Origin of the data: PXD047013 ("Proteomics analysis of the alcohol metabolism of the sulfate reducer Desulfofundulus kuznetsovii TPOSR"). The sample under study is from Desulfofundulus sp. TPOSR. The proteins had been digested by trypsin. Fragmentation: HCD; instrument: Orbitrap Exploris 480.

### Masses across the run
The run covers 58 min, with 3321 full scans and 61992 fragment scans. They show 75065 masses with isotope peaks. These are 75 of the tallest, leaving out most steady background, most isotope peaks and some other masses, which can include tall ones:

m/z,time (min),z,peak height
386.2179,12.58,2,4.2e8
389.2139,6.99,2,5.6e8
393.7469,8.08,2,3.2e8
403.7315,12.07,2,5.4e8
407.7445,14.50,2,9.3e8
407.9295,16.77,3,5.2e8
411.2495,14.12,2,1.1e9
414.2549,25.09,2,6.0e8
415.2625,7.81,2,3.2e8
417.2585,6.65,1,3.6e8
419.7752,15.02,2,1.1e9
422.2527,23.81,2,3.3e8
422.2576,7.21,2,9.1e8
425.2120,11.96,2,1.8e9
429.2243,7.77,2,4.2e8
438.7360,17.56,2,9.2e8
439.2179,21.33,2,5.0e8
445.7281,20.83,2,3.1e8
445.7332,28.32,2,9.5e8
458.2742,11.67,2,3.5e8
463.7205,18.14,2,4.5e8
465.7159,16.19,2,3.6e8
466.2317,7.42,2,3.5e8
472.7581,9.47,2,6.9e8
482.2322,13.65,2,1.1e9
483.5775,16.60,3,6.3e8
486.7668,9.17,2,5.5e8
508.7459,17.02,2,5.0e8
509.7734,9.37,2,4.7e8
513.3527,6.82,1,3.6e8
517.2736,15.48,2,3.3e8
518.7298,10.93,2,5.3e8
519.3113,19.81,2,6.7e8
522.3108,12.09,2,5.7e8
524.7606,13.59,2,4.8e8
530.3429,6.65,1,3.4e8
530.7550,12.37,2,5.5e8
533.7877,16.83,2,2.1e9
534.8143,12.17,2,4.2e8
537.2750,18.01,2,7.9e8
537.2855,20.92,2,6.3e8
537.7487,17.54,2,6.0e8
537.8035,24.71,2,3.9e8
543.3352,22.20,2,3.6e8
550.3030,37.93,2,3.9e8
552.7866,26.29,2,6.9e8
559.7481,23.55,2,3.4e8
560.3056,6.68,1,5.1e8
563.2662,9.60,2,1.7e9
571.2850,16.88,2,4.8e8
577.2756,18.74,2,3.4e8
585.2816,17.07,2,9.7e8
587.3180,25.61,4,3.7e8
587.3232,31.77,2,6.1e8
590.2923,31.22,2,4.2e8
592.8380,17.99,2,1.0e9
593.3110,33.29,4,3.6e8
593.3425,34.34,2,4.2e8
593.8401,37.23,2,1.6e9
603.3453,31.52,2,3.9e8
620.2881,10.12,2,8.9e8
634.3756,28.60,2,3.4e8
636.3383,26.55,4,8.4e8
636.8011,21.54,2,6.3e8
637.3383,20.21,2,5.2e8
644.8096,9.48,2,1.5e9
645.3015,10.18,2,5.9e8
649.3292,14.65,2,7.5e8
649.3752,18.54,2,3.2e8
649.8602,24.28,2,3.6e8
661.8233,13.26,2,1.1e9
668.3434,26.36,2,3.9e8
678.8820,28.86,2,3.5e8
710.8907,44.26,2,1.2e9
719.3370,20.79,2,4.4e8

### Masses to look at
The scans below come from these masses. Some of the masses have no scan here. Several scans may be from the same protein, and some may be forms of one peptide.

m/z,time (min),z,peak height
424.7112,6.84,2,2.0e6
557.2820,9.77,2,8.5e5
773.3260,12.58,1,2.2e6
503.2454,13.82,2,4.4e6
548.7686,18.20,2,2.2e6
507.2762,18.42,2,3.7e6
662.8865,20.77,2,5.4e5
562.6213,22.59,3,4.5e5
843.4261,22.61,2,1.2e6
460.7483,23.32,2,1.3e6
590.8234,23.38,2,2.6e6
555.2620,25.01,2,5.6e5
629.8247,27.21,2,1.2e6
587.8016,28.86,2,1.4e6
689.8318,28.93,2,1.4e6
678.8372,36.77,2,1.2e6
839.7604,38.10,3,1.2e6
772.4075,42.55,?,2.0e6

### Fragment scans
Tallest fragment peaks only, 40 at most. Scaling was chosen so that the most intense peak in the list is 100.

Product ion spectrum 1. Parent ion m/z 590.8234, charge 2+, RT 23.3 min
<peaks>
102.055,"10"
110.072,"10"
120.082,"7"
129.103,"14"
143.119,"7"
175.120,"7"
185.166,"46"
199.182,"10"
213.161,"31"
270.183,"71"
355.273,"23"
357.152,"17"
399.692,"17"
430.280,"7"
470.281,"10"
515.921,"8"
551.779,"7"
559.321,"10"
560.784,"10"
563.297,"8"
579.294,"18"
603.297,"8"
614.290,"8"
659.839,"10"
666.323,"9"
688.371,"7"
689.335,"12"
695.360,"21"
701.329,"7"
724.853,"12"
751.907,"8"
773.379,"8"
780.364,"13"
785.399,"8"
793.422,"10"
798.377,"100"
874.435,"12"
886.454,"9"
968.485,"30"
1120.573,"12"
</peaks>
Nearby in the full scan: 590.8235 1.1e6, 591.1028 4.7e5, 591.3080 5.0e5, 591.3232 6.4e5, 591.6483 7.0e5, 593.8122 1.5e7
Fragment matches:
* 357.152 = y_3 +HSN
* 614.290 = y_6 +SGL
* 701.329 = y_7 +S
* 798.377 = y_8 +P
* 399.692 = y_8^2
* 968.485 = y_10 +GL
* 213.161 = b_2 +LV
* 270.183 = b_3 +G
* 780.364 = y_8-18
* 185.166 = a_2
* 579.294 = internal-PSSGLH
* 110.072 = immonium H
Top candidate: LVGLPSSGLHSN
Chance of being right: 99%
Next best: -

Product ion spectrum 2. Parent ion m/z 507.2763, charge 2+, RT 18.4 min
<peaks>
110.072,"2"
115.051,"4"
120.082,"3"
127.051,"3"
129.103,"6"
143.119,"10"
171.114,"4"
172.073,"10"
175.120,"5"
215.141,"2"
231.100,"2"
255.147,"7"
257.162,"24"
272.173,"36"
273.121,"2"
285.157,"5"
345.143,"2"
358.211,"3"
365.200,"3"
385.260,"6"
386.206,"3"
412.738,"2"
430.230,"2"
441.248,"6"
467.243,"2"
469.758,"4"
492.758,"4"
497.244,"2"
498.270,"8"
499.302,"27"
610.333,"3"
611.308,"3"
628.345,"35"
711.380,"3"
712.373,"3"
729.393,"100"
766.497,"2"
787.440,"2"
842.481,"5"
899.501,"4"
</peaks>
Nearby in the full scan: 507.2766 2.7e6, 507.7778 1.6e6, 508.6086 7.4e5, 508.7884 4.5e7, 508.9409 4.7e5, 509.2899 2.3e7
Fragment matches:
* 175.120 = y_1 +R
* 272.173 = y_2 +P
* 385.260 = y_3 +I
* 499.302 = y_4 +N
* 628.345 = y_5 +E
* 729.393 = y_6 +T
* 365.200 = y_6^2
* 842.481 = y_7 +L
* 899.501 = y_8 +G
* 115.051 = b_2 +GG
* 172.073 = b_3 +G
* 285.157 = b_4 +L
* 386.206 = b_5 +T
* 255.147 = y_2-17
* 610.333 = y_5-18
* 711.380 = y_6-18
* 712.373 = y_6-17
* 412.738 = y_7-18^2
* 441.248 = y_8-18^2
* 469.758 = y_9-18^2
* 497.244 = b_6-18
* 257.162 = a_4
* 358.211 = a_5
* 498.270 = prec-18^2
* 143.119 = internal-GL-28
* 171.114 = internal-GL
* 215.141 = internal-LT
* 231.100 = internal-TE
* 345.143 = internal-TEN
Top candidate: GGGLTENIPR
Chance of being right: 99%
Next best: -

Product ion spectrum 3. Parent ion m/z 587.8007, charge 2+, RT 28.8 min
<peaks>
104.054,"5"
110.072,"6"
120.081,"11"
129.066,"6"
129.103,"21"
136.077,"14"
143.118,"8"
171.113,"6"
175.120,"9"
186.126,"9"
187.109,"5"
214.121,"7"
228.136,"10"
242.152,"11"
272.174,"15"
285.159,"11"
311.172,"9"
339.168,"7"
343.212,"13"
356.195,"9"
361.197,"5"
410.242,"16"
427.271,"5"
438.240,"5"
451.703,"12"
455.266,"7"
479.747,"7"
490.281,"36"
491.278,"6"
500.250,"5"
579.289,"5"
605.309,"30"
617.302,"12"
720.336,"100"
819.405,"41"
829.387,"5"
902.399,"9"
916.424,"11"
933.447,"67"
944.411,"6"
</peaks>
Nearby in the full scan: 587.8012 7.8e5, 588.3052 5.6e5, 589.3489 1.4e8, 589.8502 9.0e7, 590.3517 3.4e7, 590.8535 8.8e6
Fragment matches:
* 175.120 = y_1 +R
* 272.174 = y_2 +P
* 343.212 = y_3 +A
* 490.281 = y_4 +F
* 605.309 = y_5 +D
* 720.336 = y_6 +D
* 819.405 = y_7 +V
* 933.447 = y_8 +N
* 129.066 = b_2 +AG
* 242.152 = b_3 +L
* 356.195 = b_4 +N
* 455.266 = b_5 +V
* 916.424 = y_8-17
* 339.168 = b_4-17
* 438.240 = b_5-17
* 427.271 = a_5
* 579.289 = prec-17^2
* 143.118 = internal-GL-28
* 171.113 = internal-GL
* 186.126 = internal-NV-28
* 214.121 = internal-NV
* 228.136 = internal-LN
* 285.159 = internal-GLN
* 120.081 = immonium F
Top candidate: AGLNVDDFAPR
Chance of being right: 99%
Next best: -

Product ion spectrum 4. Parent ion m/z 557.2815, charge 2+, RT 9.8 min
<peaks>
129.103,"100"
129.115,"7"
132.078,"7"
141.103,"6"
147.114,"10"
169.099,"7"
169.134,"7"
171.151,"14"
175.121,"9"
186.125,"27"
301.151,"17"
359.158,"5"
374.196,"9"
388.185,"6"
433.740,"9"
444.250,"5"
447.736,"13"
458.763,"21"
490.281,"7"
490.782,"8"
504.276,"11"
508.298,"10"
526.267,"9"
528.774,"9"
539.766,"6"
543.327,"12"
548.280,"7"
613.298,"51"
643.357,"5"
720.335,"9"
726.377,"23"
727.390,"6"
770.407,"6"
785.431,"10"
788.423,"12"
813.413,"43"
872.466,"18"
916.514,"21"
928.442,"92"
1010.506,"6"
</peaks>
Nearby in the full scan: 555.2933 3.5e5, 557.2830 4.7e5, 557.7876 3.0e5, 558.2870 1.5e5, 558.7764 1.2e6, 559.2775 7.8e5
Fragment matches:
* 175.121 = y_1 +R
* 526.267 = y_4 +STY
* 613.298 = y_5 +S
* 726.377 = y_6 +L
* 813.413 = y_7 +S
* 928.442 = y_8 +D
* 528.774 = y_9^2 +K
* 186.125 = b_2 +GK
* 301.151 = b_3 +D
* 388.185 = b_4 +S
* 169.099 = b_2-17
* 548.280 = prec-18^2
* 444.250 = internal-KDSL
* 129.115 = immonium R
Top candidate: GKDSLSSTYR
Chance of being right: 99%
Next best: -

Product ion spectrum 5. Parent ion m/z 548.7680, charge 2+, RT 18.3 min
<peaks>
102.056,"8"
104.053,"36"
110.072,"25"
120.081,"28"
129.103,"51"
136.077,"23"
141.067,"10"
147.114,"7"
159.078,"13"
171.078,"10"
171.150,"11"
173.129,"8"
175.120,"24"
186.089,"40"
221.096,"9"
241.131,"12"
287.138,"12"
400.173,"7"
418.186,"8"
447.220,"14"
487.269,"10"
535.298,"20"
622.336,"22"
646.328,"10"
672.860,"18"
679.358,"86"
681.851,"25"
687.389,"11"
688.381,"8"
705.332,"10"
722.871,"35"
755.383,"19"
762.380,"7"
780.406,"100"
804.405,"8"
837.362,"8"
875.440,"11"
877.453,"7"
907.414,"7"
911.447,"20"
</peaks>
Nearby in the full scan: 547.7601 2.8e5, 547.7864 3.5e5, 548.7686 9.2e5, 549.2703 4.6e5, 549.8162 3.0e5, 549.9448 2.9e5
Fragment matches:
* 175.120 = y_1 +R
* 535.298 = y_5
* 622.336 = y_6 +S
* 679.358 = y_7 +G
* 780.406 = y_8 +T
* 911.447 = y_9 +M
* 186.089 = b_3 +GGA
* 447.220 = y_9-18^2
* 141.067 = internal-TG-18
* 159.078 = internal-TG
* 104.053 = immonium M
* 120.081 = immonium F
Top candidate: GGAMTGSGGVFR
Chance of being right: 99%
Next best: -

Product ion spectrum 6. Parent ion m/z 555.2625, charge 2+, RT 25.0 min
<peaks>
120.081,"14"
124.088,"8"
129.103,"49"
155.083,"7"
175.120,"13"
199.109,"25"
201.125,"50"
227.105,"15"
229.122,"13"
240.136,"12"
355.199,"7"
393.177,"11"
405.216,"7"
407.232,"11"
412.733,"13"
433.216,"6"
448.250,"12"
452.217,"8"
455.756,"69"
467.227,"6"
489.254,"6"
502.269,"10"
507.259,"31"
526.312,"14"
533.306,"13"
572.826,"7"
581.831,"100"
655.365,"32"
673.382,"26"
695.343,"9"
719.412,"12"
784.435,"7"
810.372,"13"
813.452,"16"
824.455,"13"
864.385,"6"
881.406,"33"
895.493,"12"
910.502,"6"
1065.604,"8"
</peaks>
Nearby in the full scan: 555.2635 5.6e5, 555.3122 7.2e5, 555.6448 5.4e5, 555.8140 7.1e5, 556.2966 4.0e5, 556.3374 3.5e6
Fragment matches:
* 175.120 = y_1 +R
* 467.227 = y_3 +YE
* 695.343 = y_5 +LD
* 810.372 = y_6 +D
* 881.406 = y_7 +A
* 229.122 = b_2 +DI
* 864.385 = y_7-17
* 201.125 = a_2
Top candidate: DIADLDYER
Chance of being right: 99%
Next best: -

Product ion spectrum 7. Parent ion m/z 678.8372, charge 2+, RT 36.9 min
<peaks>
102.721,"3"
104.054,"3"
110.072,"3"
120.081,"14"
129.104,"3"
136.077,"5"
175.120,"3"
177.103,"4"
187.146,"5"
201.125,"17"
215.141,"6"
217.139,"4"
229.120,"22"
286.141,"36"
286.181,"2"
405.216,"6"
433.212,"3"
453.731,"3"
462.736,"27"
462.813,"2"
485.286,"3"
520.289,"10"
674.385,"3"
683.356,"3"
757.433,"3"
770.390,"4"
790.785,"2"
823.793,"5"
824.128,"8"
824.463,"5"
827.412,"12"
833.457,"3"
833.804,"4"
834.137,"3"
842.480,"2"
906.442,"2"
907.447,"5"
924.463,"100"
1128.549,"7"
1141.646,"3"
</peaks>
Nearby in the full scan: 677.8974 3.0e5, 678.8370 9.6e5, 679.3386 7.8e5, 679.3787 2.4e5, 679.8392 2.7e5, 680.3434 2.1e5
Fragment matches:
* 175.120 = y_1 +R
* 520.289 = y_4 +PFT
* 683.356 = y_5 +Y
* 770.390 = y_6 +S
* 827.412 = y_7 +G
* 924.463 = y_8 +P
* 462.736 = y_8^2
* 1128.549 = y_10 +GF
* 229.120 = b_2 +DL
* 286.141 = b_3 +G
* 433.212 = b_4 +F
* 453.731 = y_8-18^2
* 201.125 = a_2
* 405.216 = a_4
* 120.081 = immonium F
* 136.077 = immonium Y
Top candidate: DLGFPGSYPFTR
Chance of being right: 99%
Next best: -

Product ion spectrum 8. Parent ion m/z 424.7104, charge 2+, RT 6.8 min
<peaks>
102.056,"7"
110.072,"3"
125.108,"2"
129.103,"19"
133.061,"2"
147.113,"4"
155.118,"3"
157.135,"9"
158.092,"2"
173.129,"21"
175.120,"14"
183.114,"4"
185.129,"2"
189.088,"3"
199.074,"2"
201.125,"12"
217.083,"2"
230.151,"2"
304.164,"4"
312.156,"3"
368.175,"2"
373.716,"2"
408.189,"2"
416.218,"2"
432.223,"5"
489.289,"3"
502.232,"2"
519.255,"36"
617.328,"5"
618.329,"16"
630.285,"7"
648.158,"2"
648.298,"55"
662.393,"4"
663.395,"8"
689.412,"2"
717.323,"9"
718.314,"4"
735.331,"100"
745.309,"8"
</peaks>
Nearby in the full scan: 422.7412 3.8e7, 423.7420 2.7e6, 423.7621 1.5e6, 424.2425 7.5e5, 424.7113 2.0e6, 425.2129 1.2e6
Fragment matches:
* 175.120 = y_1 +R
* 304.164 = y_2 +E
* 432.223 = y_3 +Q
* 519.255 = y_4 +S
* 648.298 = y_5 +E
* 735.331 = y_6 +S
* 201.125 = b_2 +LS
* 158.092 = y_1-17
* 502.232 = y_4-17
* 630.285 = y_5-18
* 717.323 = y_6-18
* 183.114 = b_2-18
* 312.156 = b_3-18
* 173.129 = a_2
* 189.088 = internal-SE-28
* 199.074 = internal-SE-18
* 217.083 = internal-SE
* 102.056 = immonium E
Top candidate: LSESQER
Chance of being right: 99%
Next best: -

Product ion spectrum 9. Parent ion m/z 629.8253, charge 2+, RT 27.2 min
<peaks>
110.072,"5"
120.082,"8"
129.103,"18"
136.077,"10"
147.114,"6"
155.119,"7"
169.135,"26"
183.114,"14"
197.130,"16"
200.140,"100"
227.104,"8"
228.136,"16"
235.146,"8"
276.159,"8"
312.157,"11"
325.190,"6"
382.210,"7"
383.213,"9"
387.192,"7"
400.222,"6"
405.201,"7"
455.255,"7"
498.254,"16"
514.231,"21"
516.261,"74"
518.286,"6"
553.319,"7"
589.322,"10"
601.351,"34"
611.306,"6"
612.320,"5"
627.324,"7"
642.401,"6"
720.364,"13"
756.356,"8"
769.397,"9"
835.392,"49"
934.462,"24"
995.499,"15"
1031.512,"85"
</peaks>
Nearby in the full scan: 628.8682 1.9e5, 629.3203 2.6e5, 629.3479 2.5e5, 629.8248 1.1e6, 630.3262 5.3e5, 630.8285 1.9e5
Fragment matches:
* 147.114 = y_1 +K
* 276.159 = y_2 +E
* 405.201 = y_3 +E
* 518.286 = y_4 +I
* 589.322 = y_5 +A
* 720.364 = y_6 +M
* 835.392 = y_7 +D
* 934.462 = y_8 +V
* 1031.512 = y_9 +P
* 516.261 = y_9^2
* 228.136 = b_2 +NL
* 325.190 = b_3 +P
* 129.103 = y_1-18
* 387.192 = y_3-18
* 200.140 = a_2
* 169.135 = internal-PV-28
* 197.130 = internal-PV
* 312.157 = internal-PVD
* 627.324 = internal-PVDMAI
Top candidate: NLPVDMAIEEK
Chance of being right: 99%
Next best: -

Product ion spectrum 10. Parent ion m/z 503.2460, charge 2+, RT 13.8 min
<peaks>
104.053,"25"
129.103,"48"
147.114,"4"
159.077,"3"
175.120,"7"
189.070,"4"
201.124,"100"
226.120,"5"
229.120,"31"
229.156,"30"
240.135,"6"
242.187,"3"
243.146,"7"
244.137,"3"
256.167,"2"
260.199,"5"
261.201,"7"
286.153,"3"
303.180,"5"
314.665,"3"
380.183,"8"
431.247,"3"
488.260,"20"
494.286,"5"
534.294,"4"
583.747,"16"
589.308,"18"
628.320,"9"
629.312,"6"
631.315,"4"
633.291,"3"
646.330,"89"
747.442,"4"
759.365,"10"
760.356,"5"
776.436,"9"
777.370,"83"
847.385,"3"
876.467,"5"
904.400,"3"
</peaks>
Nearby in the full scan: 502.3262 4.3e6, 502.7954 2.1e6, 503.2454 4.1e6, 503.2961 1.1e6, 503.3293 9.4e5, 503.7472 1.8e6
Fragment matches:
* 175.120 = y_1 +R
* 303.180 = y_3 +GA
* 488.260 = y_5 +GQ
* 589.308 = y_6 +T
* 646.330 = y_7 +G
* 777.370 = y_8 +M
* 229.120 = b_2 +DI
* 286.153 = y_3-17
* 628.320 = y_7-18
* 314.665 = y_7-18^2
* 759.365 = y_8-18
* 380.183 = y_8-18^2
* 201.124 = a_2
* 159.077 = internal-GT
* 189.070 = internal-MG
* 104.053 = immonium M
Top candidate: DIMGTGQGAR
Chance of being right: 99%
Next best: -

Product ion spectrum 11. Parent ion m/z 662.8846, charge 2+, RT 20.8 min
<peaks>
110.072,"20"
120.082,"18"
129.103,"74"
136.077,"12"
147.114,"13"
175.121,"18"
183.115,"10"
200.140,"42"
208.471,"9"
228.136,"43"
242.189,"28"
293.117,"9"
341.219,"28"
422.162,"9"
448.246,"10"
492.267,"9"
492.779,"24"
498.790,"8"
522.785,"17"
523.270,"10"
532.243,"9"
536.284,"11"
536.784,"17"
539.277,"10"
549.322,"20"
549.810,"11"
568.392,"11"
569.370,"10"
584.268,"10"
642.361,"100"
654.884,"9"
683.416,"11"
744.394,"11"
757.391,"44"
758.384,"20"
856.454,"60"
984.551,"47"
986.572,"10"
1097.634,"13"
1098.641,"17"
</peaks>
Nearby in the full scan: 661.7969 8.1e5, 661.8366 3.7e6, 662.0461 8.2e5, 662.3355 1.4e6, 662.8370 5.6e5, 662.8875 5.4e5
Fragment matches:
* 175.121 = y_1 +R
* 642.361 = y_6
* 757.391 = y_7 +D
* 856.454 = y_8 +V
* 984.551 = y_9 +K
* 492.779 = y_9^2
* 1097.634 = y_10 +L
* 549.322 = y_10^2
* 228.136 = b_2 +NL
* 341.219 = b_3 +L
* 568.392 = b_5 +KV
* 683.416 = b_6 +D
* 200.140 = a_2
* 242.189 = internal-LK
* 1098.641 = y_10 iso1
Top candidate: NLLKVDPAVAER
Chance of being right: 99%
Next best: -

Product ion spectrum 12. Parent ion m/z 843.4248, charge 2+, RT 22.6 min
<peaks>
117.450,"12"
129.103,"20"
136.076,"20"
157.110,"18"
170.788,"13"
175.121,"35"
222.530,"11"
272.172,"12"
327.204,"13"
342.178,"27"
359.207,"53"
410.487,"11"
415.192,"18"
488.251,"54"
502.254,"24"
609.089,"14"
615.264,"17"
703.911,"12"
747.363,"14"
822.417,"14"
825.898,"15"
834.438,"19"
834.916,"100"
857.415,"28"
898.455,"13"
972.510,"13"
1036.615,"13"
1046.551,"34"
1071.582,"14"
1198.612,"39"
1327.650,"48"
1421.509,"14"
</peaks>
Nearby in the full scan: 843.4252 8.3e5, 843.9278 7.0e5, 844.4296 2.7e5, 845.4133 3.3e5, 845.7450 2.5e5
Fragment matches:
* 175.121 = y_1 +R
* 359.207 = y_3 +PS
* 488.251 = y_4 +E
* 1071.582 = y_9
* 415.192 = b_3 +REE
* 857.415 = b_7
* 1198.612 = b_10 +VLE
* 1327.650 = b_11 +E
* 157.110 = y_1-18
* 342.178 = y_3-17
* 747.363 = b_13-18^2
* 834.438 = prec-18^2
* 834.916 = prec-17^2
Top candidate: REEAEIEVLEEPSR
Chance of being right: 90%
Next best: -

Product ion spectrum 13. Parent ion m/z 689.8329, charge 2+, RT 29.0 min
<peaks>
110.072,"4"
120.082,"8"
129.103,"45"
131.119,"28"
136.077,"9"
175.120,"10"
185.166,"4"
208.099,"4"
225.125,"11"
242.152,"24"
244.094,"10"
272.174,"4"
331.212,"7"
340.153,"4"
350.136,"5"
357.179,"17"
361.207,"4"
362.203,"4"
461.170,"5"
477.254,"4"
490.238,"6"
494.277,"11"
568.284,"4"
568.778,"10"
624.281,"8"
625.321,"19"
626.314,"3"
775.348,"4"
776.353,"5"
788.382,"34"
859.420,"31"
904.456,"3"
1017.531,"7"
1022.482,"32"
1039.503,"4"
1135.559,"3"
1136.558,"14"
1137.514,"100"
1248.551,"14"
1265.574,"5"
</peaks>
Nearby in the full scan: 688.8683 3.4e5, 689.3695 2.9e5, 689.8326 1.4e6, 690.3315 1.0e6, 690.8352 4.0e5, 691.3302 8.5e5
Fragment matches:
* 175.120 = y_1 +R
* 331.212 = y_3 +GV
* 494.277 = y_4 +Y
* 788.382 = y_6 +FM[Oxidation]
* 859.420 = y_7 +A
* 1022.482 = y_8 +Y
* 1137.514 = y_9 +D
* 1265.574 = y_10 +Q
* 242.152 = b_2 +LQ
* 357.179 = b_3 +D
* 477.254 = y_4-17
* 624.281 = y_5-17
* 1248.551 = y_10-17
* 225.125 = b_2-17
* 340.153 = b_3-17
* 244.094 = internal-QD
* 350.136 = internal-DYA
* 120.082 = immonium F
* 136.077 = immonium Y
Top candidate: LQDYAFM[Oxidation]YGVR
Chance of being right: 99%
Next best: -

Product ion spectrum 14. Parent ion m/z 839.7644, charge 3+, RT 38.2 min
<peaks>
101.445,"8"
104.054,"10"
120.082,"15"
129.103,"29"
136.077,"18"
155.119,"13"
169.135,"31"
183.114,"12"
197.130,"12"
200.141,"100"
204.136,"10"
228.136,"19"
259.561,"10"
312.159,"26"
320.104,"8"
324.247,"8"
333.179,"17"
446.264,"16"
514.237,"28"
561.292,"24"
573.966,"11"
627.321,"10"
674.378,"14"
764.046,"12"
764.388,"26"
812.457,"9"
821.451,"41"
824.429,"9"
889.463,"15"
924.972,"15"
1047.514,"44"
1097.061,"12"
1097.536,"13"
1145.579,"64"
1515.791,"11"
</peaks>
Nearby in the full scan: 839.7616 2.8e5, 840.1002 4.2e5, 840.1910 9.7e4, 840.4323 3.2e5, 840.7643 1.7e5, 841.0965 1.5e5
Fragment matches:
* 204.136 = y_2 +GK
* 333.179 = y_3 +E
* 446.264 = y_4 +I
* 561.292 = y_5 +D
* 674.378 = y_6 +I
* 821.451 = y_7 +F
* 1047.514 = y_18^2
* 1097.061 = y_19^2 +V
* 1145.579 = y_20^2 +P
* 228.136 = b_2 +NL
* 129.103 = y_1-18
* 200.141 = a_2
* 169.135 = internal-PV-28
* 197.130 = internal-PV
* 312.159 = internal-PVD
* 514.237 = internal-PVDMA
* 627.321 = internal-PVDMAI
* 104.054 = immonium M
* 120.082 = immonium F
Top candidate: NLPVDMAIEEKENNVFIDIEGK
Chance of being right: 90%
Next best: -

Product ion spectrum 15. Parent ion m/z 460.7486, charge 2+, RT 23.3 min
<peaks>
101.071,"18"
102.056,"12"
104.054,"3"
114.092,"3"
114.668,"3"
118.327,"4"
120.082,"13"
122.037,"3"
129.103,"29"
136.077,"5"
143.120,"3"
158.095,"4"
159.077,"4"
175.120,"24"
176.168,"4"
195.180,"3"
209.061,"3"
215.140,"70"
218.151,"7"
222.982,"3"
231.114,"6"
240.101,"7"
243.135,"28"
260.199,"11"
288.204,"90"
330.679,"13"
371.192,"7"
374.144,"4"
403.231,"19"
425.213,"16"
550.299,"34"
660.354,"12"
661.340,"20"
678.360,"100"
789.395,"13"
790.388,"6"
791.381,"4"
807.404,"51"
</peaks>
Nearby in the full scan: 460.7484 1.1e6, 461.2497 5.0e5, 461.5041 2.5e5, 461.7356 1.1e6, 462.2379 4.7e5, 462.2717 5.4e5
Fragment matches:
* 175.120 = y_1 +R
* 288.204 = y_2 +I
* 403.231 = y_3 +D
* 550.299 = y_4 +F
* 678.360 = y_5 +Q
* 807.404 = y_6 +E
* 243.135 = b_2 +LE
* 371.192 = b_3 +Q
* 158.095 = y_1-17
* 660.354 = y_5-18
* 661.340 = y_5-17
* 330.679 = y_5-18^2
* 789.395 = y_6-18
* 215.140 = a_2
* 101.071 = immonium Q
* 102.056 = immonium E
* 120.082 = immonium F
Top candidate: LEQFDIR
Chance of being right: 99%
Next best: -

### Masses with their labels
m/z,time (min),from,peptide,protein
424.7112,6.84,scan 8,LSESQER,purL
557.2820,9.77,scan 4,GKDSLSSTYR,purL
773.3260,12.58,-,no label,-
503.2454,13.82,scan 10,DIMGTGQGAR,purL
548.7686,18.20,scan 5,GGAMTGSGGVFR,purL
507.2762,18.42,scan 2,GGGLTENIPR,purM
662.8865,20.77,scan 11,NLLKVDPAVAER,methylmalonyl-CoA mutase (A0A1M6BJS7)
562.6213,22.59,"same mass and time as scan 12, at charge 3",REEAEIEVLEEPSR,khpB
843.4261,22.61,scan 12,REEAEIEVLEEPSR,khpB
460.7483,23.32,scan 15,LEQFDIR,purM
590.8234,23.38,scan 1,LVGLPSSGLHSN,purM
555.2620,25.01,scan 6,DIADLDYER,methylmalonyl-CoA mutase (A0A1M6BJS7)
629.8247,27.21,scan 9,NLPVDMAIEEK,khpB
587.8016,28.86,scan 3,AGLNVDDFAPR,methylmalonyl-CoA mutase (A0A1M6BJS7)
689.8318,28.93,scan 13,LQDYAFM[Oxidation]YGVR,Molybdopterin oxidoreductase Fe4S4 domain-containing protein (A0A1M6LVR9)
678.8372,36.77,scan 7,DLGFPGSYPFTR,methylmalonyl-CoA mutase (A0A1M6BJS7)
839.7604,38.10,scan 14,NLPVDMAIEEKENNVFIDIEGK,khpB
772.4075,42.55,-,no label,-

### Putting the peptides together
- Scans 1, 2 and 15: 3 peptides of Phosphoribosylformylglycinamidine cyclo-ligase (purM, A0A1M6IVA6, Desulfofundulus thermosubterraneus). These scans cover residues 184-195, 242-248 and 255-264 of its 348 residues.
- Scans 3, 6, 7 and 11: 4 peptides of methylmalonyl-CoA mutase (SAMN02745219_00420, A0A1M6BJS7, Desulfofundulus thermosubterraneus). These scans cover residues 51-71, 272-282 and 477-488 of its 556 residues.
- Scans 4, 5, 8 and 10: 4 peptides of Phosphoribosylformylglycinamidine synthase subunit PurL (purL, A0A1M6J4M5, Desulfofundulus thermosubterraneus). These scans cover residues 295-316, 509-515 and 737-746 of its 957 residues.
- Scans 9, 12 and 14: 3 peptides of RNA-binding protein KhpB (khpB, A0A1M6D2K9, Desulfofundulus thermosubterraneus). These scans cover residues 26-39 and 76-97 of its 206 residues.